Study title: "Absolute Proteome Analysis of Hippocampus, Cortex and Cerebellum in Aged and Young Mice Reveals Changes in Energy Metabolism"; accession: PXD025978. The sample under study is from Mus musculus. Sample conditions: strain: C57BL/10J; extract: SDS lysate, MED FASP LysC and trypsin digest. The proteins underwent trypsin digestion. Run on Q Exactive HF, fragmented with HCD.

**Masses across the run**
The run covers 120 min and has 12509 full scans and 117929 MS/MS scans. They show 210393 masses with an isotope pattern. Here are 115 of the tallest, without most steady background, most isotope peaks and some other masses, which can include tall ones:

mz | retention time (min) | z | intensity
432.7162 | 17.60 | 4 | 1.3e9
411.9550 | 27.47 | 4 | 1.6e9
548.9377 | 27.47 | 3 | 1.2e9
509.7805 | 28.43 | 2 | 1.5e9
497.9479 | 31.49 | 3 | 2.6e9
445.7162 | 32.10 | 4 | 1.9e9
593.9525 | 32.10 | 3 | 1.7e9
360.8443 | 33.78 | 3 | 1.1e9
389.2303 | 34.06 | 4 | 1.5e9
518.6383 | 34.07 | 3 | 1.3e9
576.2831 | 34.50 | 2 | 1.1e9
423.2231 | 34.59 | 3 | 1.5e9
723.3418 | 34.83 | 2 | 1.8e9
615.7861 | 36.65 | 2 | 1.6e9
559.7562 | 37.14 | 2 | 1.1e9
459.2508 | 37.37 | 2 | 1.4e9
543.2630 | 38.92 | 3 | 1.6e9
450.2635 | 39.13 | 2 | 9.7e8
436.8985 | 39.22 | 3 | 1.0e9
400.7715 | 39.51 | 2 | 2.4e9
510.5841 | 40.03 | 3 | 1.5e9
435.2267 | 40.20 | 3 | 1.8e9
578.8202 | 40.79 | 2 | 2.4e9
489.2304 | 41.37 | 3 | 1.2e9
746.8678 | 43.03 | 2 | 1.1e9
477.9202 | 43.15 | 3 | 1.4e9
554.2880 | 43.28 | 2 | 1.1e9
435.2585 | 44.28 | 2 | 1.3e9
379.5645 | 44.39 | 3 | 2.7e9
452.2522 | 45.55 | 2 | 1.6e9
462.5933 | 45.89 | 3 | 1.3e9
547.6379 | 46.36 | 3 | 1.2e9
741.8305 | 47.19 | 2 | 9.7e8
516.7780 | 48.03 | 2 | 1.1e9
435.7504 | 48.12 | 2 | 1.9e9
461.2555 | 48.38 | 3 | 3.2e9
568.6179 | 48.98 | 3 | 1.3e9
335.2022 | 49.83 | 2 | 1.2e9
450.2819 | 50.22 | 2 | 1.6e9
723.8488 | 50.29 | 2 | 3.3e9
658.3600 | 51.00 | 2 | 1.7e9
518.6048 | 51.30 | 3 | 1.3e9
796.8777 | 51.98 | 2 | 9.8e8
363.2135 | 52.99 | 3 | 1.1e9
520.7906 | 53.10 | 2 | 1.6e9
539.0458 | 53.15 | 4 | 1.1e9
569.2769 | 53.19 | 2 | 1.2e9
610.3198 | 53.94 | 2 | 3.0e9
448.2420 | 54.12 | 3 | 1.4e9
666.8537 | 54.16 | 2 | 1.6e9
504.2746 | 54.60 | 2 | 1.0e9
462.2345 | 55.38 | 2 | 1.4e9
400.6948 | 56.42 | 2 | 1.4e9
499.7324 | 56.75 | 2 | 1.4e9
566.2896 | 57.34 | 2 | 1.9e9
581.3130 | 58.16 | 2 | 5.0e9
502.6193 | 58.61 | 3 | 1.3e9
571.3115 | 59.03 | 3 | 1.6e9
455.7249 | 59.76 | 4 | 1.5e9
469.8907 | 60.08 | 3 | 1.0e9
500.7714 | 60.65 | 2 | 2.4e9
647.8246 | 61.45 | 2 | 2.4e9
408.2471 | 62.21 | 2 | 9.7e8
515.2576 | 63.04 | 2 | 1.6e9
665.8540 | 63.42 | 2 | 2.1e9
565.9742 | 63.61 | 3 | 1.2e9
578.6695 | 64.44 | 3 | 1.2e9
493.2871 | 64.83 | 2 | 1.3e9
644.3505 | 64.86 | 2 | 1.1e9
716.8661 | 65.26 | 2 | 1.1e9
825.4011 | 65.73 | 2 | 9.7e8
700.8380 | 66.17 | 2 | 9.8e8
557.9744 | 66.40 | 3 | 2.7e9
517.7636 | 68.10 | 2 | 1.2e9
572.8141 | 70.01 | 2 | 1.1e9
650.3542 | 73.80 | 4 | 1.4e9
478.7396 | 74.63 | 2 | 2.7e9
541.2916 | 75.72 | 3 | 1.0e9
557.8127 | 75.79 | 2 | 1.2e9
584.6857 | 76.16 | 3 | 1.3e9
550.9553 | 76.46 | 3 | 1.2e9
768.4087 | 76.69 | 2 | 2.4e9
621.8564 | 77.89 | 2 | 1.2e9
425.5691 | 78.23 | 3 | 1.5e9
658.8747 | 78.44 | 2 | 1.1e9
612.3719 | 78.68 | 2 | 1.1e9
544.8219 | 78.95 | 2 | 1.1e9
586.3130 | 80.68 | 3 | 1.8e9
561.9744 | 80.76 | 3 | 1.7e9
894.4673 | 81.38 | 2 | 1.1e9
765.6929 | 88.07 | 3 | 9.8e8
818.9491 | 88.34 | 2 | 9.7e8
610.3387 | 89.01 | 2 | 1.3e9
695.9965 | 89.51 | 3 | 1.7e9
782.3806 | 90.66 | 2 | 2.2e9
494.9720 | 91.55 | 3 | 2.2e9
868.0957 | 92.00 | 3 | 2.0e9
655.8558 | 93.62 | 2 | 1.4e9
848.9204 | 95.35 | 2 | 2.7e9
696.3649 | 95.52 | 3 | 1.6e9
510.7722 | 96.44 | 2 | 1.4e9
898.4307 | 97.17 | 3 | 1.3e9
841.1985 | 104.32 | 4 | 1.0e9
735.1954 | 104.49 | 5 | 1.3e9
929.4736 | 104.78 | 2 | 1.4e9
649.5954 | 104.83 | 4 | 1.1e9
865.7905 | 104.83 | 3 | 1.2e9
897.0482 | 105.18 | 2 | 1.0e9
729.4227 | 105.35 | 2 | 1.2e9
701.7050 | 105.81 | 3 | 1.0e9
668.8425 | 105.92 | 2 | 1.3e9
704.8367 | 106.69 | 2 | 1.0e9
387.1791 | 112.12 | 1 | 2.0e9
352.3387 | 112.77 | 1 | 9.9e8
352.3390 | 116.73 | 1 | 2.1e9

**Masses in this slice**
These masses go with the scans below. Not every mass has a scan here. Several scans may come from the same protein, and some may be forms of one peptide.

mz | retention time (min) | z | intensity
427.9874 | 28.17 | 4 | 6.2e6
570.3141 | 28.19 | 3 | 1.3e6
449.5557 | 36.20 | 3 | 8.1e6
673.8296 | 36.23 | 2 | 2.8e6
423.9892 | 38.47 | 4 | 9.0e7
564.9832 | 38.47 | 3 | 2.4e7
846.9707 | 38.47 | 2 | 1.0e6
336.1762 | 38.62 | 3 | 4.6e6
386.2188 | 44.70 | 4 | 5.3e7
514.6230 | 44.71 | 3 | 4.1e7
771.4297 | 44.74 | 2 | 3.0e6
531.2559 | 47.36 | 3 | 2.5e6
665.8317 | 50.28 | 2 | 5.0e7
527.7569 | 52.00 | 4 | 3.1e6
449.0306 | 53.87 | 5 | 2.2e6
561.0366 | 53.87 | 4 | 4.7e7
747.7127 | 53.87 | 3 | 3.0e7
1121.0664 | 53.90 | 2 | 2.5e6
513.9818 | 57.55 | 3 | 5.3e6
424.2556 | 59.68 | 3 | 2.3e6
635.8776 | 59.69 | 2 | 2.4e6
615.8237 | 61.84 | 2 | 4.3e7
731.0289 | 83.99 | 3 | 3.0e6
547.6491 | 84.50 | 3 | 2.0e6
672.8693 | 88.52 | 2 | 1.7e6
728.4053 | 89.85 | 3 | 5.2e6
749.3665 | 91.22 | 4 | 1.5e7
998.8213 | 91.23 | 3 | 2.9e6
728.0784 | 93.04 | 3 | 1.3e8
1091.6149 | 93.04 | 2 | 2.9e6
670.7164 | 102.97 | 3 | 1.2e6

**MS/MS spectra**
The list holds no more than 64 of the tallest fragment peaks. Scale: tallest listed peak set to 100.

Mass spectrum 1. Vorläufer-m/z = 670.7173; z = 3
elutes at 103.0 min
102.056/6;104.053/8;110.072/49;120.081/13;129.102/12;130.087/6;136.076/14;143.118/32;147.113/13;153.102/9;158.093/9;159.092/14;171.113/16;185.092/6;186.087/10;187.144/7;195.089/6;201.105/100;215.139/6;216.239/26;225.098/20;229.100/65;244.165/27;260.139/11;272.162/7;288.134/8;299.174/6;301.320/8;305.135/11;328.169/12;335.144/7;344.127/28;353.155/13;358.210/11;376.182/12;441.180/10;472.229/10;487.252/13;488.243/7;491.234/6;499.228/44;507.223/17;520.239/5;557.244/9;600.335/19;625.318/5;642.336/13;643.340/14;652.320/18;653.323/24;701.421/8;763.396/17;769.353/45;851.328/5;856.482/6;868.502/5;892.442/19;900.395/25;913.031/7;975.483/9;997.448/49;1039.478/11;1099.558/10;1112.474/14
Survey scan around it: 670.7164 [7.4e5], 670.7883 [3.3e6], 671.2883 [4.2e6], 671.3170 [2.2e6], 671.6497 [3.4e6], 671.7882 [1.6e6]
Peaks accounted for:
y1 +K: 147.11
y3 2+ +LL: 187.14
y6 +AEQ: 701.42
y16 2+: 856.48
y17 2+ +L: 913.03
b2 +NA: 186.09
b3 +L: 299.17
b9: 868.50
y1-H2O: 129.10
y1-NH3: 130.09
a2: 158.09
E immonium: 102.06
Suggested sequence: NALAARVTAVNDIAEQLLK (prob. 55%) or other (prob. 45%)

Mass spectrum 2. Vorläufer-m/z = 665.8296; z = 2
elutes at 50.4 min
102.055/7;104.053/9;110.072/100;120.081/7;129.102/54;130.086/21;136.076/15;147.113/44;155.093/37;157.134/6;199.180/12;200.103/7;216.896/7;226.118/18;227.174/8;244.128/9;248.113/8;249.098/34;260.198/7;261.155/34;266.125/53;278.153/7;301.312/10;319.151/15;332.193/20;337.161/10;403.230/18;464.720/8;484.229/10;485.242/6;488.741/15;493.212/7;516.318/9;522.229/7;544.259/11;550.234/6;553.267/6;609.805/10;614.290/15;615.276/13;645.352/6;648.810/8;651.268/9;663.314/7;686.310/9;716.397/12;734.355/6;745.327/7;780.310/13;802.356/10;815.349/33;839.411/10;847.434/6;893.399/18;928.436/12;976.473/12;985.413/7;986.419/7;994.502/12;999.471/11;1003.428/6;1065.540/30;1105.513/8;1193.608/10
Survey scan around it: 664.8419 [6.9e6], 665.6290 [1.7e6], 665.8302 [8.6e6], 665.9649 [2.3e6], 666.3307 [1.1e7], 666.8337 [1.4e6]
Peaks accounted for:
y1 +K: 147.11
y2 +N: 261.16
y3 +A: 332.19
y4 +A: 403.23
y5 +L: 516.32
y6 +E: 645.35
y7 +A: 716.40
y8 +M: 847.43
y9 +F: 994.50
y10 +A: 1065.54
y11 +Q: 1193.61
b2 +HQ: 266.13
b3 +A: 337.16
b4 +F: 484.23
b5 +M: 615.28
b6 +A: 686.31
b7 +E: 815.35
b8 +L: 928.44
b8 2+: 464.72
b9 +A: 999.47
y1-H2O: 129.10
y1-NH3: 130.09
y2-NH3: 244.13
b2-H2O: 248.11
b2-NH3: 249.10
b3-H2O: 319.15
internal-QA: 200.10
E immonium: 102.06
M immonium: 104.05
H immonium: 110.07
F immonium: 120.08
Suggested sequence: HQAFMAELAANK (prob. 99%)
Apparently also in the isolation window: NRDVEMGNSVIEENEMK, 3+, precursor 665.30. Ions: y2 278.15, b5 614.29, b6 745.33, b7 802.36, b9 1003.43

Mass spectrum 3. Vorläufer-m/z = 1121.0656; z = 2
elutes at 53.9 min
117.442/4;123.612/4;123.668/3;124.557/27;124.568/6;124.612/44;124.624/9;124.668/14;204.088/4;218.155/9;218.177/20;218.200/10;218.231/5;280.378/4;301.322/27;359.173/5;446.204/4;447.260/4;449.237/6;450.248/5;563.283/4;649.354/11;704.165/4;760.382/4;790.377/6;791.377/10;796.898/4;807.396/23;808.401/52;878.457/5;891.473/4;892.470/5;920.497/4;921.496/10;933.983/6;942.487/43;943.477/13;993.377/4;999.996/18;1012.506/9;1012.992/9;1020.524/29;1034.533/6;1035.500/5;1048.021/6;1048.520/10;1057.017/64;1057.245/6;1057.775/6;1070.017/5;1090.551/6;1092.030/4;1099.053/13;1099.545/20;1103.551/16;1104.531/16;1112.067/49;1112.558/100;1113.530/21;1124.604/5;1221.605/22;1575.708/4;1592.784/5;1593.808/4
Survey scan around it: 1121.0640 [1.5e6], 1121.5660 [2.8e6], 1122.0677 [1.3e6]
Peaks accounted for:
y4: 447.26
y6 +TT: 649.35
y8 +LE: 891.47
y9 +E: 1020.52
y15 2+: 942.49
y16 2+ +D: 1000.00
b7: 920.50
b9 +WD: 1221.61
b12 +ELE: 1592.78
b12 2+: 796.90
b16 2+: 1012.51
b17 2+ +A: 1048.02
y7-H2O: 760.38
y13-H2O 2+: 808.40
y15-NH3 2+: 933.98
p-H2O 2+: 1112.07
p-NH3 2+: 1112.56
b17 2+ M+1: 1048.52
Suggested sequence: LEDLHRRWDELETTTQAK (prob. 99%)

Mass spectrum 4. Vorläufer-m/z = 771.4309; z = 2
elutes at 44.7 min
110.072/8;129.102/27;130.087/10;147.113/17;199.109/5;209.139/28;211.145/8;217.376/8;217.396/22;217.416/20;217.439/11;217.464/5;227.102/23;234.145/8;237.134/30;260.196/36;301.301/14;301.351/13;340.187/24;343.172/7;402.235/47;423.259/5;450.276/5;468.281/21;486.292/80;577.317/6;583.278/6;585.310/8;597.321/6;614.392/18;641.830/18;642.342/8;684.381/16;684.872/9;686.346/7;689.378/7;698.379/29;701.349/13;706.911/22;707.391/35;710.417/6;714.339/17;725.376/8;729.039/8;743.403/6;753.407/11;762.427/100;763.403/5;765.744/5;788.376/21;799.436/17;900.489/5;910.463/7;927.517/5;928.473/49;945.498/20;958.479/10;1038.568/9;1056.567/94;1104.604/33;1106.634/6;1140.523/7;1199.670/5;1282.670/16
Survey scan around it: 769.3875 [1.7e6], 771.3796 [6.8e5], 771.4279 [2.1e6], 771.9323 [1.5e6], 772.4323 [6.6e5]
Peaks accounted for:
y1 +K: 147.11
y2 +L: 260.20
y4 +PE: 486.29
y5 +K: 614.39
y10: 1199.67
y12 2+ +GR: 706.91
b3 +EGR: 343.17
b6 +ELT: 686.35
b7 +L: 799.44
b8 +E: 928.47
b9 +K: 1056.57
b10 2+ +P: 577.32
b11 +E: 1282.67
b11 2+: 641.83
b12 2+ +L: 698.38
y1-H2O: 129.10
y1-NH3: 130.09
y4-H2O: 468.28
b8-H2O: 910.46
b9-H2O: 1038.57
b12-H2O 2+: 689.38
p-H2O 2+: 762.43
internal-PE-CO: 199.11
internal-PE: 227.10
internal-PEL: 340.19
Suggested sequence: EGRELTLEKPELK (prob. 99%)

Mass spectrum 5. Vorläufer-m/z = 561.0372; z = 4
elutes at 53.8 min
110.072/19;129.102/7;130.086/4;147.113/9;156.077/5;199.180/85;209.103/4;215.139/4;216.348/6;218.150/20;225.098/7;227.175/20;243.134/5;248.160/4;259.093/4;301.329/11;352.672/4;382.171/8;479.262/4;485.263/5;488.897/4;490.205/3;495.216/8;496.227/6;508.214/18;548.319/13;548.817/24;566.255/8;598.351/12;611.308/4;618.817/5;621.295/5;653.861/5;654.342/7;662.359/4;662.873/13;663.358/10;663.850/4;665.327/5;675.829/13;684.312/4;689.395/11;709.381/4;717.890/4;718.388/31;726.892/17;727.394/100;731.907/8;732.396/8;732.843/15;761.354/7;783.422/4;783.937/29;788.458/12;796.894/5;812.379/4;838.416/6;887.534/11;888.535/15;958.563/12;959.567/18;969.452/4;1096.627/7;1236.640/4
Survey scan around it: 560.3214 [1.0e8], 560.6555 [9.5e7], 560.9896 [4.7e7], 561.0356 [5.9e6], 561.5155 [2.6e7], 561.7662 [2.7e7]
Peaks accounted for:
y1 +K: 147.11
y2 +A: 218.15
b2 +LE: 243.13
b9 2+: 611.31
b10 2+ +E: 675.83
b12 2+ +LE: 796.89
y1-H2O: 129.10
y1-NH3: 130.09
b13-H2O 2+: 838.42
a2: 215.14
H immonium: 110.07
Suggested sequence: LEDLHRRWDELETTTQAK (prob. 90%)
Apparently also in the isolation window: LIEEVHAVVTVRDAK, 3+, precursor 560.32. Ions: b2 227.18, b4 485.26, y6 689.40, y7 788.46, y8 887.53, y9 958.56

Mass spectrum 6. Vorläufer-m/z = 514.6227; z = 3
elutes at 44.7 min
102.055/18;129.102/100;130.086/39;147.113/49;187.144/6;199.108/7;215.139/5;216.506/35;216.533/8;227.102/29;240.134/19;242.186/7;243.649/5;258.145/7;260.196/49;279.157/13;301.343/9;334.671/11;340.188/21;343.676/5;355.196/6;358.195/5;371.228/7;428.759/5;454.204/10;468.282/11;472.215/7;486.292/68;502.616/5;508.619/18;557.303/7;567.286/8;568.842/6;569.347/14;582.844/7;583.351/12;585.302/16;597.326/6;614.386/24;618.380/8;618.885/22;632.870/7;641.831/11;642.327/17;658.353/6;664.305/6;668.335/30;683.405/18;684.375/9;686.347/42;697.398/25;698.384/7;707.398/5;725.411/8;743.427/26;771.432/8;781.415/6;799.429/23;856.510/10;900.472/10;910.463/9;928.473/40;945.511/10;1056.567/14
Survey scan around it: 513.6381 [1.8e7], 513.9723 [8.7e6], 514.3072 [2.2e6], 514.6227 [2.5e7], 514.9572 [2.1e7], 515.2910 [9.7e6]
The same neutral mass as scan 4, at another charge and at about the same time. Recurring here: scan 4's b8, b9, b11 2+, b12 2+, y1, y2, y4 and y5.
Peaks accounted for:
y1 +K: 147.11
y2 +L: 260.20
y4 +PE: 486.29
y4 2+: 243.65
y5 +K: 614.39
y6 +E: 743.43
y7 +L: 856.51
y7 2+: 428.76
b4: 472.22
b5 +L: 585.30
b6 +T: 686.35
b6 2+: 343.68
b7 +L: 799.43
b8 +E: 928.47
b9 +K: 1056.57
b11 2+ +PE: 641.83
b12 2+ +L: 698.38
y1-H2O: 129.10
y1-NH3: 130.09
y2-H2O: 242.19
y3-H2O: 371.23
y4-H2O: 468.28
y6-H2O: 725.41
b4-H2O: 454.20
b5-H2O: 567.29
b6-H2O: 668.34
b6-H2O 2+: 334.67
b7-H2O: 781.42
b8-H2O: 910.46
a1: 102.06
a5: 557.30
a6: 658.35
a8: 900.47
p-H2O 3+: 508.62
p 2+: 771.43
internal-LT-CO: 187.14
internal-PE-CO: 199.11
internal-LT: 215.14
internal-PE: 227.10
internal-EK-H2O: 240.13
internal-EK: 258.15
internal-PEL: 340.19
internal-EKP: 355.20
b11 2+ M+1: 642.33
Suggested sequence: EGRELTLEKPELK (prob. 99%)

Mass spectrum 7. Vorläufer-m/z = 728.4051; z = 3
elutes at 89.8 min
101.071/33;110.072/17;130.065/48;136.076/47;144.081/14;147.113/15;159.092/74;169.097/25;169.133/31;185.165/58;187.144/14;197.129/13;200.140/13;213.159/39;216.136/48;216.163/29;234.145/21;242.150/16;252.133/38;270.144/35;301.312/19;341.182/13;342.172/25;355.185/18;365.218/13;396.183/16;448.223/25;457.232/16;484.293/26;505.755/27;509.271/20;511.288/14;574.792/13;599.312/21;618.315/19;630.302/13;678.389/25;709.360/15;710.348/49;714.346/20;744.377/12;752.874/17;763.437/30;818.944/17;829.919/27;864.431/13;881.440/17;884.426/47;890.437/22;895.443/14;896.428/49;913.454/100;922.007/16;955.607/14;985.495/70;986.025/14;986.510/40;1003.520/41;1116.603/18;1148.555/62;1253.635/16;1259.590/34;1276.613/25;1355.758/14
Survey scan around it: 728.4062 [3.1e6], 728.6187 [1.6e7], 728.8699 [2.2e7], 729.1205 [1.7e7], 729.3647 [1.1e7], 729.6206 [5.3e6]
Peaks accounted for:
y1 +K: 147.11
y3 2+ +QR: 216.14
y9: 955.61
y13: 1355.76
y13 2+: 678.39
y15 2+ +GL: 763.44
y19 2+: 986.03
b2 +VI: 213.16
y16-NH3 2+: 818.94
a2: 185.17
Q immonium: 101.07
Suggested sequence: VIESTQGLGN[Deamidated]DLAGVLALQRK (prob. 50%) or other (prob. 50%)

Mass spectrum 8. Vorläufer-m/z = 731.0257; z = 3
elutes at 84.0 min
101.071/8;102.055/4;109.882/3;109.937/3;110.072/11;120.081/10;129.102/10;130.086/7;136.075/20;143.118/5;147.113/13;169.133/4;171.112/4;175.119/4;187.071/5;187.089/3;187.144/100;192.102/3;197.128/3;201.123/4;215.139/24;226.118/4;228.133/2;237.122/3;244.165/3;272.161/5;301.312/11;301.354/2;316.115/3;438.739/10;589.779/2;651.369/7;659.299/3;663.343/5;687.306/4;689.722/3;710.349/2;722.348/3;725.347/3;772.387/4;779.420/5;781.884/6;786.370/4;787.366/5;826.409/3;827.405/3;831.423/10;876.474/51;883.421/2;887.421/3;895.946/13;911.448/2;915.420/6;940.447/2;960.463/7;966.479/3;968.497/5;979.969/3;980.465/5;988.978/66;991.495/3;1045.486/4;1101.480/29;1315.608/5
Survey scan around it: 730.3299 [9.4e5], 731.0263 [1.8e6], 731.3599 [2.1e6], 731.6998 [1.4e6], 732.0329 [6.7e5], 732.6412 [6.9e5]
Peaks accounted for:
y1 +R: 175.12
y5: 651.37
y6 +Q: 779.42
y7 +P: 876.47
y7 2+: 438.74
y8 +D: 991.50
y13 2+: 781.88
y14 2+ +V: 831.42
y15 2+ +E: 895.95
y16 2+ +E: 960.46
y17 2+ +G: 988.98
b2 +TL: 215.14
b3 +G: 272.16
b12: 1315.61
y15-NH3 2+: 887.42
y17-H2O 2+: 979.97
y17-NH3 2+: 980.47
b2-H2O: 197.13
a2: 187.14
a3: 244.17
p-NH3 3+: 725.35
internal-LG-CO: 143.12
internal-LG: 171.11
internal-GE: 187.07
internal-VT: 201.12
internal-PQ: 226.12
internal-GEE: 316.12
Q immonium: 101.07
E immonium: 102.06
F immonium: 120.08
Suggested sequence: TLGEEVTRDQADPQCLFLR (prob. 90%)

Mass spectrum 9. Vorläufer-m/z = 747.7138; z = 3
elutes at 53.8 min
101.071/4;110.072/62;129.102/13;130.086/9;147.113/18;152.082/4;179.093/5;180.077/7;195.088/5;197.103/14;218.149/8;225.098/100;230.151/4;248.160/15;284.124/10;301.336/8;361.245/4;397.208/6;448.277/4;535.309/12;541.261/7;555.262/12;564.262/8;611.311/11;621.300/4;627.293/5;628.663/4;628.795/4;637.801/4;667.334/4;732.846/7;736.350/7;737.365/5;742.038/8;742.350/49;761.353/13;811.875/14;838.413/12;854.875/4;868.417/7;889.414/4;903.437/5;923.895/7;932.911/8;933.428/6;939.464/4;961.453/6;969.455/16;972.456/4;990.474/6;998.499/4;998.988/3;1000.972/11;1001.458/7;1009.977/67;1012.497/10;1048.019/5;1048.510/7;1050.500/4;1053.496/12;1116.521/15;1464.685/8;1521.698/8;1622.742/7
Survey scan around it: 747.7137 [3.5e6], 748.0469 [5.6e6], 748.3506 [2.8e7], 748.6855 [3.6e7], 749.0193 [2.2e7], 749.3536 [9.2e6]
The same neutral mass as scan 5, at another charge and at about the same time. Shared peaks include scan 5's b9 2+, y1 and y2.
Peaks accounted for:
y1 +K: 147.11
y2 +A: 218.15
y15 3+: 628.66
b9 2+: 611.31
b16 2+: 1012.50
b17 2+ +A: 1048.02
y1-H2O: 129.10
y1-NH3: 130.09
b13-H2O 2+: 838.41
b15-H2O 2+: 939.46
p-NH3 3+: 742.04
Q immonium: 101.07
H immonium: 110.07
Suggested sequence: LEDLHRRWDELETTTQAK (prob. 60%) or other (prob. 40%)
Apparently also in the isolation window: HSPGEITGPGGHFMTSDSSLTK, 3+, precursor 748.35. Ions: b2 225.10, y2 248.16, y3 361.25, y4 448.28, y5 535.31, b6 621.30, y7 737.37, y9 969.46, y10 1116.52, y14 1464.69, y15 1521.70, y16 1622.74

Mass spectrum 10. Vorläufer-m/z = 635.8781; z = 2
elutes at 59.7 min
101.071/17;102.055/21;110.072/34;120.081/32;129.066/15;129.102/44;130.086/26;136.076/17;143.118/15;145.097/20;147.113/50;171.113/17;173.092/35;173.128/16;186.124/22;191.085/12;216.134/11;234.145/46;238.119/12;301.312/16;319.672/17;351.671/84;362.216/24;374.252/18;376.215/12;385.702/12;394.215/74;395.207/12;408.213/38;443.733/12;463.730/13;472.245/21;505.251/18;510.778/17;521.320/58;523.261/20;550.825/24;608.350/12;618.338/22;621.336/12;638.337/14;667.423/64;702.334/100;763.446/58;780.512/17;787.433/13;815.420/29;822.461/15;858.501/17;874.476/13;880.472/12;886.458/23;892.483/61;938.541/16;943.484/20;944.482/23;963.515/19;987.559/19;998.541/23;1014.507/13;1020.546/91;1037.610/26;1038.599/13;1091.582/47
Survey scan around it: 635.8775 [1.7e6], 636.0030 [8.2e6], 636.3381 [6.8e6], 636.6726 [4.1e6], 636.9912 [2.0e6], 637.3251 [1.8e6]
Peaks accounted for:
y1 +K: 147.11
y2 +S: 234.15
y9: 987.56
y10 2+ +L: 550.83
b2 +GL: 171.11
b9: 938.54
b10 +V: 1037.61
y1-H2O: 129.10
y1-NH3: 130.09
y2-H2O: 216.13
a2: 143.12
Q immonium: 101.07
E immonium: 102.06
Suggested sequence: GLLEAGRQLVSK (prob. 99%)

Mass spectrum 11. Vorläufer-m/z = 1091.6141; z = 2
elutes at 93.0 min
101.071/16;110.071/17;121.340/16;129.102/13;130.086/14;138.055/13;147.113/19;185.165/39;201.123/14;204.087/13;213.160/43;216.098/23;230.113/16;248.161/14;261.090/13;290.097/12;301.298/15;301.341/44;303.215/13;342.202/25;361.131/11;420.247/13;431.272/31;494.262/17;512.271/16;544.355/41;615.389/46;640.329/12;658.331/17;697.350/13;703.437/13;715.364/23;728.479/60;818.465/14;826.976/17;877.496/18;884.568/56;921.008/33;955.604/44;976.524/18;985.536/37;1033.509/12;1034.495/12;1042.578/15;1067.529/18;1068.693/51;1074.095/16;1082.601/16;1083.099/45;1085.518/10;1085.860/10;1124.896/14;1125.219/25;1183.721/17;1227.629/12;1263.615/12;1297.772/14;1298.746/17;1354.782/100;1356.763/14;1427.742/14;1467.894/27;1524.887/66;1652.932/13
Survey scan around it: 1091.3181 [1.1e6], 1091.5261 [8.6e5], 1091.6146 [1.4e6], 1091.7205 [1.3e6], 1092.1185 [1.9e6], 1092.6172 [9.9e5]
Peaks accounted for:
y1 +K: 147.11
y2 +R: 303.22
y3 +Q: 431.27
y4 +L: 544.36
y5 +A: 615.39
y6 +L: 728.48
y8 +GV: 884.57
y9 +A: 955.60
y10 +L: 1068.69
y11 +D: 1183.72
y12 +N: 1297.77
y13 +G: 1354.78
y15 +GL: 1524.89
y16 +Q: 1652.93
y16 2+: 826.98
y17 2+ +T: 877.50
y18 2+ +S: 921.01
y19 2+ +E: 985.54
b2 +VI: 213.16
b3 +E: 342.20
b7: 715.36
b12: 1227.63
y1-H2O: 129.10
y1-NH3: 130.09
y16-NH3 2+: 818.47
y19-H2O 2+: 976.52
b5-H2O: 512.27
b6-H2O: 640.33
b7-H2O: 697.35
a2: 185.17
p-H2O 2+: 1082.60
p-NH3 2+: 1083.10
internal-TQ: 230.11
Q immonium: 101.07
Suggested sequence: VIESTQGLGNDLAGVLALQRK (prob. 99%)

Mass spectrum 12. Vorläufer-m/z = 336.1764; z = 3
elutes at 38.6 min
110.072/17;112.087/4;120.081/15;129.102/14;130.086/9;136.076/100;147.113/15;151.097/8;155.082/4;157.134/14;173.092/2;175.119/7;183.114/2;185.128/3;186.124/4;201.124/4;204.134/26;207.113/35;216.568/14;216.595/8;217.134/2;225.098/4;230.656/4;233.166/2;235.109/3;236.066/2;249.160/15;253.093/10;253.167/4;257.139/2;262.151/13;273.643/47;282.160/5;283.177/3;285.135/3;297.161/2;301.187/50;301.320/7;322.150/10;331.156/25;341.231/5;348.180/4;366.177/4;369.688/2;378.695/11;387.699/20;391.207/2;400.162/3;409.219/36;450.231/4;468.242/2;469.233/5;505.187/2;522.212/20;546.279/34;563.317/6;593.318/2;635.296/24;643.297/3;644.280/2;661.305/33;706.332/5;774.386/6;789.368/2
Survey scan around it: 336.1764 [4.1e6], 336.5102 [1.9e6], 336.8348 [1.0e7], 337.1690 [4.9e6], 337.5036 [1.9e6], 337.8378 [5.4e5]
Peaks accounted for:
y1 +K: 147.11
y2 +G: 204.13
y3 +P: 301.19
y3 2+: 151.10
y8 2+: 468.24
b2 +AL: 185.13
b3 +R: 341.23
b6 +FCD: 706.33
y1-H2O: 129.10
y1-NH3: 130.09
y2-H2O: 186.12
y3-H2O: 283.18
a2: 157.13
internal-RFCD: 522.21
R-NH3 immonium: 112.09
F immonium: 120.08
Suggested sequence: ALRFCDPGK (prob. 99%)

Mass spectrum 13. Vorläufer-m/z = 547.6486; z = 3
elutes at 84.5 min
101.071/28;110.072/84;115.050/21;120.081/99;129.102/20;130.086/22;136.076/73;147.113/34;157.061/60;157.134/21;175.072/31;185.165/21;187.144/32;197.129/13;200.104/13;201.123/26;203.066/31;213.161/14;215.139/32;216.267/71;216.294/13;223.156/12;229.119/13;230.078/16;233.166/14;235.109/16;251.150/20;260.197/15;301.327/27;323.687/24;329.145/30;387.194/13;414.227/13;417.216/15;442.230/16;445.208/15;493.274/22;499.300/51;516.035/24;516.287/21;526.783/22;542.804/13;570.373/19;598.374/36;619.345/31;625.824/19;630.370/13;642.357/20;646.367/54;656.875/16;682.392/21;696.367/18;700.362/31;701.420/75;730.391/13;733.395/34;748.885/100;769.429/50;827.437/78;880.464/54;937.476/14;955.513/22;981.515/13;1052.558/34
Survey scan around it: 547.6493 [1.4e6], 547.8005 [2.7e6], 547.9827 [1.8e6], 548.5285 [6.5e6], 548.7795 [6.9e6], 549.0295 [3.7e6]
Peaks accounted for:
y1 +K: 147.11
y2 +L: 260.20
y3 2+ +L: 187.14
y6 +AEQ: 701.42
b5: 499.30
b6 +V: 598.37
b8 +ND: 827.44
b8 2+: 414.23
y1-H2O: 129.10
y1-NH3: 130.09
b12-H2O 2+: 625.82
a6: 570.37
internal-VND: 329.15
internal-VNDI: 442.23
Q immonium: 101.07
Suggested sequence: ARVTAVNDIAEQLLK (prob. 99%)

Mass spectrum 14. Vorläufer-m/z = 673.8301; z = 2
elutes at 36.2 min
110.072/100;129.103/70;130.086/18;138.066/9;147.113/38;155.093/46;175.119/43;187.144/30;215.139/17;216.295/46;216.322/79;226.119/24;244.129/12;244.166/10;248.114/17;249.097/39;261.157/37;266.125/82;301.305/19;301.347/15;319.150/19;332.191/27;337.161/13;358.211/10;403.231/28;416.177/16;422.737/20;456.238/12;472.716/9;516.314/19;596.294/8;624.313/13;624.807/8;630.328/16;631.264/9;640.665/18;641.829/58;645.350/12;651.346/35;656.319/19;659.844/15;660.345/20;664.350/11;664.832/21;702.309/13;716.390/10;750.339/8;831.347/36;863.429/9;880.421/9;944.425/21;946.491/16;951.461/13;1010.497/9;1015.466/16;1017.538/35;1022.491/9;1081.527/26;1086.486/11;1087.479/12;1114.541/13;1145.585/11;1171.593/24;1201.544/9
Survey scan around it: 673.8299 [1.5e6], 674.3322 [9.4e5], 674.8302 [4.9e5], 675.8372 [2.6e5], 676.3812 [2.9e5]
Relative to scan 2, the neutral mass is about 16.00 Da heavier. Recurring here: that scan's b3, y1, y2, y3, y4, y5, y6 and y7. Shifted by that mass, divided by the ion's charge: scan 2's b5 to 631.26, b6 to 702.31, b7 to 831.35, b8 to 944.43, b8 2+ to 472.72.
Peaks accounted for:
y1 +K: 147.11
y2 +N: 261.16
y3 +A: 332.19
y4 +A: 403.23
y5 +L: 516.31
y6 +E: 645.35
y7 +A: 716.39
y8 +M[Oxidation]: 863.43
y9 +F: 1010.50
y10 +A: 1081.53
b2 +HQ: 266.13
b3 +A: 337.16
b5 +FM[Oxidation]: 631.26
b6 +A: 702.31
b7 +E: 831.35
b7 2+: 416.18
b8 +L: 944.43
b8 2+: 472.72
b9 +A: 1015.47
b10 +A: 1086.49
y1-H2O: 129.10
y1-NH3: 130.09
y2-NH3: 244.13
y10-CH4SO: 1017.54
y11-H2O 2+: 596.29
b2-H2O: 248.11
b2-NH3: 249.10
b3-H2O: 319.15
p-CH4SO 2+: 641.83
p-H2O 2+: 664.83
H immonium: 110.07
Suggested sequence: HQAFM[Oxidation]AELAANK (prob. 99%)

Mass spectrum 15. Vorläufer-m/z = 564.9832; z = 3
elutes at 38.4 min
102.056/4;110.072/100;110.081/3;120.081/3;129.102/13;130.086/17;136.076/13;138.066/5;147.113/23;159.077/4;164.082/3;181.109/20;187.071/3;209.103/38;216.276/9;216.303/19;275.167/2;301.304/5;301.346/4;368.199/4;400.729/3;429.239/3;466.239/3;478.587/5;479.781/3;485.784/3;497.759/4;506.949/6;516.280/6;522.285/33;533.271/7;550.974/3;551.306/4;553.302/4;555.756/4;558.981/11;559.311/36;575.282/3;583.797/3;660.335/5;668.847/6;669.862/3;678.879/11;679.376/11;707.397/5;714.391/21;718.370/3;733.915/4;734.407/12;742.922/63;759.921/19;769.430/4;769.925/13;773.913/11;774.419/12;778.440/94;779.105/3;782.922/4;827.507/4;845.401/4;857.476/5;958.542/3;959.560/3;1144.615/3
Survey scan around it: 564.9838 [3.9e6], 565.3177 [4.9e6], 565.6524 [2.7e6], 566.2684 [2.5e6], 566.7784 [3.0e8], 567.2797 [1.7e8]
Peaks accounted for:
y1 +K: 147.11
y8: 827.51
y9 +M: 958.54
y9 2+: 479.78
y11 +GE: 1144.62
y13 2+ +LR: 707.40
y14 2+ +A: 742.92
y15 2+ +A: 778.44
b2 +HA: 209.10
b5 2+ +ALR: 275.17
b7 2+ +GE: 368.20
b11 2+: 583.80
b13 2+ +LG: 668.85
b15 2+ +PL: 773.91
y1-H2O: 129.10
y1-NH3: 130.09
y14-H2O 2+: 733.92
y14-NH3 2+: 734.41
y15-H2O 2+: 769.43
y15-NH3 2+: 769.93
b7-NH3: 718.37
b11-NH3 2+: 575.28
b13-NH3 2+: 660.34
a2: 181.11
p-H2O 3+: 558.98
p-NH3 3+: 559.31
internal-GE-CO: 159.08
internal-GE: 187.07
E immonium: 102.06
H immonium: 110.07
b15 2+ M+1: 774.42
Suggested sequence: HAALRGEMSGRLGPLK (prob. 99%)

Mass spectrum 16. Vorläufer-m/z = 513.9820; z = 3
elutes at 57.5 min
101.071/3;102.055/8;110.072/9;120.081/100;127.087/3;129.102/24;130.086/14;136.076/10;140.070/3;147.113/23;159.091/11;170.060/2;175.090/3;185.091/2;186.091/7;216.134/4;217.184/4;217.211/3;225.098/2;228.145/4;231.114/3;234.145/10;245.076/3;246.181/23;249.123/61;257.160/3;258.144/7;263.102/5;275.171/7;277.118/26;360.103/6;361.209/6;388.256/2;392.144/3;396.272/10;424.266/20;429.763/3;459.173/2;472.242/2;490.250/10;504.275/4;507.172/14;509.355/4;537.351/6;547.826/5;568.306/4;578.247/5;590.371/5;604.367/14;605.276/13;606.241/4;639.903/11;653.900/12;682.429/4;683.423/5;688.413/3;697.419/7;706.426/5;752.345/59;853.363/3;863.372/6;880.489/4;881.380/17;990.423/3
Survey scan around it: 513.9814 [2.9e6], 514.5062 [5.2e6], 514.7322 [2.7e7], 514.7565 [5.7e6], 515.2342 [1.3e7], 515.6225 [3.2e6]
Peaks accounted for:
y1 +K: 147.11
y2 +S: 234.15
y8 2+: 429.76
b6: 682.43
b10 2+: 547.83
b11 2+ +L: 604.37
b12 2+ +V: 653.90
b13 2+ +S: 697.42
y1-H2O: 129.10
y1-NH3: 130.09
y2-H2O: 216.13
b2-NH3 2+: 127.09
b13-H2O 2+: 688.41
Q immonium: 101.07
E immonium: 102.06
Suggested sequence: IRGLLEAGRQLVSK (prob. 90%)
Apparently also in the isolation window: FEFDEDVK, 2+, precursor 514.73. Ions: y2 246.18, b2 277.12, y3 361.21, y4 490.25, y5 605.28, y6 752.35

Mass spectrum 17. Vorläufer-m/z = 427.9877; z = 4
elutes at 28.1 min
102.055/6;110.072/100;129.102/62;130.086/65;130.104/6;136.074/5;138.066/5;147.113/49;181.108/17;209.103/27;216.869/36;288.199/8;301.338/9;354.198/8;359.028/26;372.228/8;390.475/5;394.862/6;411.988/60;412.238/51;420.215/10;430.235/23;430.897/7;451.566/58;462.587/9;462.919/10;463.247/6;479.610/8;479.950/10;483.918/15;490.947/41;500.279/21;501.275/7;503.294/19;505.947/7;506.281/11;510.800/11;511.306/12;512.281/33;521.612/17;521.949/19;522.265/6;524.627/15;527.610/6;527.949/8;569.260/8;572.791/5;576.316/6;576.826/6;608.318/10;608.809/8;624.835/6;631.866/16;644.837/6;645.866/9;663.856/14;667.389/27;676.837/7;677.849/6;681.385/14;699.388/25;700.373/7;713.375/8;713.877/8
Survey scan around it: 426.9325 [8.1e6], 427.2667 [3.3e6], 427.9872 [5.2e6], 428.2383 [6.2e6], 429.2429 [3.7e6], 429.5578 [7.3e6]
Peaks accounted for:
y1 +K: 147.11
y15 3+: 524.63
b2 +HA: 209.10
b11 3+: 394.86
b13 3+ +LG: 451.57
b14 3+ +P: 483.92
b15 3+ +L: 521.61
y1-H2O: 129.10
y1-NH3: 130.09
a2: 181.11
p-CH4SO 4+: 411.99
E immonium: 102.06
H immonium: 110.07
y1-H2O M+1: 130.10
p-CH4SO 4+ M+1: 412.24
b15 3+ M+1: 521.95
Suggested sequence: HAALRGEM[Oxidation]SGRLGPLK (prob. 90%)

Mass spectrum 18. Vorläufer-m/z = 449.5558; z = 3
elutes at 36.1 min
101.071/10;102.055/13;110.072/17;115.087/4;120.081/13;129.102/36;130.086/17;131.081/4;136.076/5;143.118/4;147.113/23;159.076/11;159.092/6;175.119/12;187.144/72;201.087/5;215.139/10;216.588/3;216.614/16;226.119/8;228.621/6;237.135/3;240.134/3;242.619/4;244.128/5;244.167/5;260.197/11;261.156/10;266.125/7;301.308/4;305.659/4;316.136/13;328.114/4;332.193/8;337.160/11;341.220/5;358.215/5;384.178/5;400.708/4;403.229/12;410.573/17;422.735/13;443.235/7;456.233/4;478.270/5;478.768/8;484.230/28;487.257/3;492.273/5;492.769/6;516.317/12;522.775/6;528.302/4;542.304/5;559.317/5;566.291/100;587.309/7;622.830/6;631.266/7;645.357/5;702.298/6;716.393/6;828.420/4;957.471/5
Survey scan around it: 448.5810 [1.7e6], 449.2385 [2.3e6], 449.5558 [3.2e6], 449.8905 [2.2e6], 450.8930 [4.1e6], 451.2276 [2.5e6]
Same neutral mass as scan 14, at another charge and at about the same time. Recurring here: that scan's b6, y1, y2, y3, y4, y5, y6 and y7.
Peaks accounted for:
y1 +K: 147.11
y2 +N: 261.16
y2 2+: 131.08
y3 +A: 332.19
y4 +A: 403.23
y5 +L: 516.32
y6 +E: 645.36
y7 +A: 716.39
b2 +HQ: 266.13
b3 +A: 337.16
b4 +F: 484.23
b4 2+: 242.62
b5 +M[Oxidation]: 631.27
b5 2+: 316.14
b6 +A: 702.30
y1-H2O: 129.10
y1-NH3: 130.09
y2-NH3: 244.13
a4: 456.23
Q immonium: 101.07
E immonium: 102.06
H immonium: 110.07
F immonium: 120.08
Suggested sequence: HQAFM[Oxidation]AELAANK (prob. 99%)

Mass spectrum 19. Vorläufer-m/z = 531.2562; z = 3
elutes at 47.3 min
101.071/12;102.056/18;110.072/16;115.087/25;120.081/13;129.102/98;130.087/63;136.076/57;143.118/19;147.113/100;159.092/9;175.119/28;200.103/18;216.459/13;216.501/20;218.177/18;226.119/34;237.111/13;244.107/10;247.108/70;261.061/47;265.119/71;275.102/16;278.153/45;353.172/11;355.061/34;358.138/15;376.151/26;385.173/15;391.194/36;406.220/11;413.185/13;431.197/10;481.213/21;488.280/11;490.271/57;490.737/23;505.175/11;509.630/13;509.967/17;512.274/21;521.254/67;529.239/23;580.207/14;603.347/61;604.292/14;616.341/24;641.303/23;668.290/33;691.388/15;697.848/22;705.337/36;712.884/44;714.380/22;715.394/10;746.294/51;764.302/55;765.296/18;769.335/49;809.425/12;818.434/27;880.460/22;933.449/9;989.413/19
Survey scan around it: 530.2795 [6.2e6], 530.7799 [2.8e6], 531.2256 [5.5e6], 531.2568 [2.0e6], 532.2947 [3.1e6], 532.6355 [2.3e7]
Peaks accounted for:
y1 +R: 175.12
y3 +SE: 391.19
y5 +LV: 603.35
b6: 764.30
b8 +PQ: 989.41
y6-NH3: 714.38
y7-NH3 2+: 406.22
b2-H2O: 275.10
b4-NH3: 529.24
b6-H2O: 746.29
a1: 102.06
a2: 265.12
Q immonium: 101.07
Y immonium: 136.08
Suggested sequence: EYRPCDPQLVSER (prob. 90%)

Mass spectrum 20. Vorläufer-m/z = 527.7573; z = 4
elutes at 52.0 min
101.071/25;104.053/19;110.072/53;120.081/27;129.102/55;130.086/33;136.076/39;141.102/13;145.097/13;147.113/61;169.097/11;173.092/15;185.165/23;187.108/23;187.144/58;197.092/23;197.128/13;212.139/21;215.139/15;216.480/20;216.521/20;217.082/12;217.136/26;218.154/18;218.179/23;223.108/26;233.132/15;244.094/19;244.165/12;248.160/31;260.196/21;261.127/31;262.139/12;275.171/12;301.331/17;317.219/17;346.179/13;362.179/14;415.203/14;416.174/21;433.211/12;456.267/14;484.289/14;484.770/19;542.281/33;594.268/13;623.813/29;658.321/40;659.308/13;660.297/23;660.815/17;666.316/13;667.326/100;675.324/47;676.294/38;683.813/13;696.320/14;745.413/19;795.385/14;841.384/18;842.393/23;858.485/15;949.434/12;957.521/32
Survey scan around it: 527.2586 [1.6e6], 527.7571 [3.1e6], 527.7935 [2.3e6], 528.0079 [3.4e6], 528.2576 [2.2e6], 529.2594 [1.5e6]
Peaks accounted for:
y1 +K: 147.11
y2 +T: 248.16
y8 2+: 484.77
y9 2+ +D: 542.28
y10 2+ +Y: 623.81
y11 2+ +S: 667.33
b2 +M[Oxidation]L: 261.13
b4 +TA: 433.21
b6 +QD: 676.29
y1-H2O: 129.10
y1-NH3: 130.09
y11-H2O 2+: 658.32
b2-CH4SO: 197.13
b4-H2O: 415.20
a2: 233.13
internal-TAQD: 416.17
Q immonium: 101.07
M immonium: 104.05
H immonium: 110.07
Y immonium: 136.08
Suggested sequence: M[Oxidation]LTAQDVSYDEARNLHTK (prob. 99%)

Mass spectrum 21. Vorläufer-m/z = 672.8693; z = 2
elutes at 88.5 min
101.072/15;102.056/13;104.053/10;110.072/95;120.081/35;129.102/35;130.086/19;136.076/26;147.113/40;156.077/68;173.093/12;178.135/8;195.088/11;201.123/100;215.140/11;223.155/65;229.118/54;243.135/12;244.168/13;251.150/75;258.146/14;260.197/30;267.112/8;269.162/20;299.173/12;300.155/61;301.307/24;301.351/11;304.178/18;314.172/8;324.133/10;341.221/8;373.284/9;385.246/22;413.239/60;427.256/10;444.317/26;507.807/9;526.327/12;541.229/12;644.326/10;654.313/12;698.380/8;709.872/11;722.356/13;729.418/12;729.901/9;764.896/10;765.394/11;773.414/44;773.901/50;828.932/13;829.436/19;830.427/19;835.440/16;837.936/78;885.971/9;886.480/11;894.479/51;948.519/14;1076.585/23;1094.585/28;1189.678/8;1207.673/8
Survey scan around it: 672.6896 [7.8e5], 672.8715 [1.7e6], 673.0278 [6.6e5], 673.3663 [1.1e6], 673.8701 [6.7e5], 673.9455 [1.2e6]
Peaks accounted for:
y1 +H: 156.08
y2 +L: 269.16
y10: 1094.59
y11 +L: 1207.67
b2 +HL: 251.15
b7: 722.36
b8 +L: 835.44
b9 +L: 948.52
b10 +Q: 1076.59
b11 +L: 1189.68
b3-H2O: 304.18
a2: 223.16
internal-LAGV: 341.22
Q immonium: 101.07
E immonium: 102.06
H immonium: 110.07
Suggested sequence: HLAGVEDLLQLH (prob. 99%)

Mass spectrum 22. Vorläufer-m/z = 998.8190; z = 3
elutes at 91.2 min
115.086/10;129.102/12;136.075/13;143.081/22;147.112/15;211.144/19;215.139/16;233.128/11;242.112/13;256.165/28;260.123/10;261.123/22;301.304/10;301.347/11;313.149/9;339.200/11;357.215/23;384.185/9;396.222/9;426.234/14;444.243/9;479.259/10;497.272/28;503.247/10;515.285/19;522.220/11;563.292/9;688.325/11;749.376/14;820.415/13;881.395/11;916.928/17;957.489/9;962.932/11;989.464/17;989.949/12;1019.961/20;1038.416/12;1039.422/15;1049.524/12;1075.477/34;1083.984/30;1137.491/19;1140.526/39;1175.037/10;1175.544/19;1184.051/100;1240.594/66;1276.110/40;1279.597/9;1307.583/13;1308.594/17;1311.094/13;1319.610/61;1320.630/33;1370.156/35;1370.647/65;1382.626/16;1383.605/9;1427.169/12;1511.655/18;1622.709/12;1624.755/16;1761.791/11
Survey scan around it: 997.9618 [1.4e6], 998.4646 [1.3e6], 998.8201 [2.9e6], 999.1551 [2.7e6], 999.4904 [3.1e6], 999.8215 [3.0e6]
Peaks accounted for:
y1 +K: 147.11
y4 +MRE: 563.29
y5 +W: 749.38
y6 +A: 820.42
y8 +TQ: 1049.52
y10 +TE: 1279.60
y11 +C: 1382.63
y12 +E: 1511.66
y13 +L: 1624.76
y14 +H: 1761.79
y14 2+: 881.40
y15 2+ +Y: 962.93
y16 2+ +N: 1019.96
y17 2+ +Q: 1083.98
y18 2+ +I: 1140.53
y19 2+ +S: 1184.05
y20 2+ +L: 1240.59
y21 2+ +A: 1276.11
y22 2+ +S: 1319.61
y23 2+ +T: 1370.16
b2 +AA: 143.08
b3 +L: 256.17
b4 +T: 357.22
b5 +S: 444.24
b6 +A: 515.29
y1-H2O: 129.10
y17-NH3 2+: 1075.48
y19-H2O 2+: 1175.04
y19-NH3 2+: 1175.54
y22-NH3 2+: 1311.09
b4-H2O: 339.20
b5-H2O: 426.23
b6-H2O: 497.27
a2: 115.09
internal-LT: 215.14
internal-TSA-H2O: 242.11
internal-TSA: 260.12
Y immonium: 136.08
y23 2+ M+1: 1370.65
Suggested sequence: AALTSALSIQNYHLECTETQAWMREK (prob. 99%)

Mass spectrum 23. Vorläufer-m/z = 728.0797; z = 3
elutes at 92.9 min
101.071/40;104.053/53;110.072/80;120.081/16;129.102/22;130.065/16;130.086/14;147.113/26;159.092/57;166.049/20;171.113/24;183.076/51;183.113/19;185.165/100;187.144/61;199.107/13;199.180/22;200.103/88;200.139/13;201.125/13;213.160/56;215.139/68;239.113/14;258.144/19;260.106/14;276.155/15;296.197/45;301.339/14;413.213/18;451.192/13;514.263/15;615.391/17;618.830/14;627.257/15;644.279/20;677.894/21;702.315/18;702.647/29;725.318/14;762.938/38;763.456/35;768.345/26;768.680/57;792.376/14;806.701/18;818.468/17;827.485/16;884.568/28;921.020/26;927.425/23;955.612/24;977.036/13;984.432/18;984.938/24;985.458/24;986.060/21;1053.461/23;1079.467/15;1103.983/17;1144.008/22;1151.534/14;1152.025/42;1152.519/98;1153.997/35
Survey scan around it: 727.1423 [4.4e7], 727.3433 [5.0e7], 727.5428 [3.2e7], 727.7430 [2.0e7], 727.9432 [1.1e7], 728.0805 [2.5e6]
The same neutral mass as scan 11, at another charge and at about the same time. The peaks in common include scan 11's b2, y1, y5, y8, y9 and y18 2+.
Peaks accounted for:
y1 +K: 147.11
y5: 615.39
y8 +GVL: 884.57
y9 +A: 955.61
y13 2+: 677.89
y15 2+ +GL: 762.94
y18 2+ +STQ: 921.02
b2 +VI: 213.16
y1-H2O: 129.10
y1-NH3: 130.09
y16-NH3 2+: 818.47
y19-NH3 2+: 977.04
a2: 185.17
Q immonium: 101.07
Suggested sequence: VIESTQGLGNDLAGVLALQRK (prob. 90%)

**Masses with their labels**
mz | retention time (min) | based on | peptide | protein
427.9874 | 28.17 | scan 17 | HAALRGEM[Oxidation]SGRLGPLK | Sptbn2
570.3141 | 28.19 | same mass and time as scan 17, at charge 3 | HAALRGEM[Oxidation]SGRLGPLK | Sptbn2
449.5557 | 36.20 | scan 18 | HQAFM[Oxidation]AELAANK | Sptbn2
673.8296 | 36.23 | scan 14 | HQAFM[Oxidation]AELAANK | Sptbn2
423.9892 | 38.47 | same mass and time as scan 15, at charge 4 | HAALRGEMSGRLGPLK | Sptbn2
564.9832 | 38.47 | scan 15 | HAALRGEMSGRLGPLK | Sptbn2
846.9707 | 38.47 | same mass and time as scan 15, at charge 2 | HAALRGEMSGRLGPLK | Sptbn2
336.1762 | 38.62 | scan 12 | ALRFCDPGK | Sptbn2
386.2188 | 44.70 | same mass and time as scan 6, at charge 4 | EGRELTLEKPELK | Sptbn2
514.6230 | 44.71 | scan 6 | EGRELTLEKPELK | Sptbn2
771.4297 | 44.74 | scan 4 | EGRELTLEKPELK | Sptbn2
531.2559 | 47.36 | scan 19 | EYRPCDPQLVSER | Sptbn2
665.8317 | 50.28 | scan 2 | HQAFMAELAANK | Sptbn2
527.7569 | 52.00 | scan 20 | M[Oxidation]LTAQDVSYDEARNLHTK | Sptbn2
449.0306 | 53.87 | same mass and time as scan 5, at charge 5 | LEDLHRRWDELETTTQAK | Sptbn2
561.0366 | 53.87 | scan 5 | LEDLHRRWDELETTTQAK | Sptbn2
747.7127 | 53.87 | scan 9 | LEDLHRRWDELETTTQAK (uncertain) | Sptbn2, if the peptide is right
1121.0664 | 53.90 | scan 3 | LEDLHRRWDELETTTQAK | Sptbn2
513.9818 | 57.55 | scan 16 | IRGLLEAGRQLVSK | Sptbn2
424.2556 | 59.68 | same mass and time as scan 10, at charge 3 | GLLEAGRQLVSK | Sptbn2
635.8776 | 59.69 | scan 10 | GLLEAGRQLVSK | Sptbn2
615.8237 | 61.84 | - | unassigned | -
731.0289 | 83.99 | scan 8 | TLGEEVTRDQADPQCLFLR | Sptbn2
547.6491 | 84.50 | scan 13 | ARVTAVNDIAEQLLK | Sptbn2
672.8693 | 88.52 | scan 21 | HLAGVEDLLQLH | Sptbn2
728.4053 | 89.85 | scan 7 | VIESTQGLGN[Deamidated]DLAGVLALQRK (only a guess) | Sptbn2, if the peptide is right
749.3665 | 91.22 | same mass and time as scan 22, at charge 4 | AALTSALSIQNYHLECTETQAWMREK | Sptbn2
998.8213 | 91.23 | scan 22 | AALTSALSIQNYHLECTETQAWMREK | Sptbn2
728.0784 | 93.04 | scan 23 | VIESTQGLGNDLAGVLALQRK | Sptbn2
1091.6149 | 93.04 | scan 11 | VIESTQGLGNDLAGVLALQRK | Sptbn2
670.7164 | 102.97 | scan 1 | NALAARVTAVNDIAEQLLK (uncertain) | Sptbn2, if the peptide is right

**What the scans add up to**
- Scans 2, 3, 4, 5, 6, 8, 10, 11, 12, 13, 14, 15, 16, 17, 18, 19, 20, 21, 22 and 23: 14 peptides of Spectrin beta chain (Sptbn2, Q68FG2). These scans cover residues 562-573, 594-615, 683-698, 906-920, 952-977, 980-1000, 1126-1144, 1228-1241, 1298-1315, 1319-1330, 1339-1351 and 1358-1375 of its 2388 residues. Scans 1, 7 and 9 may belong here too.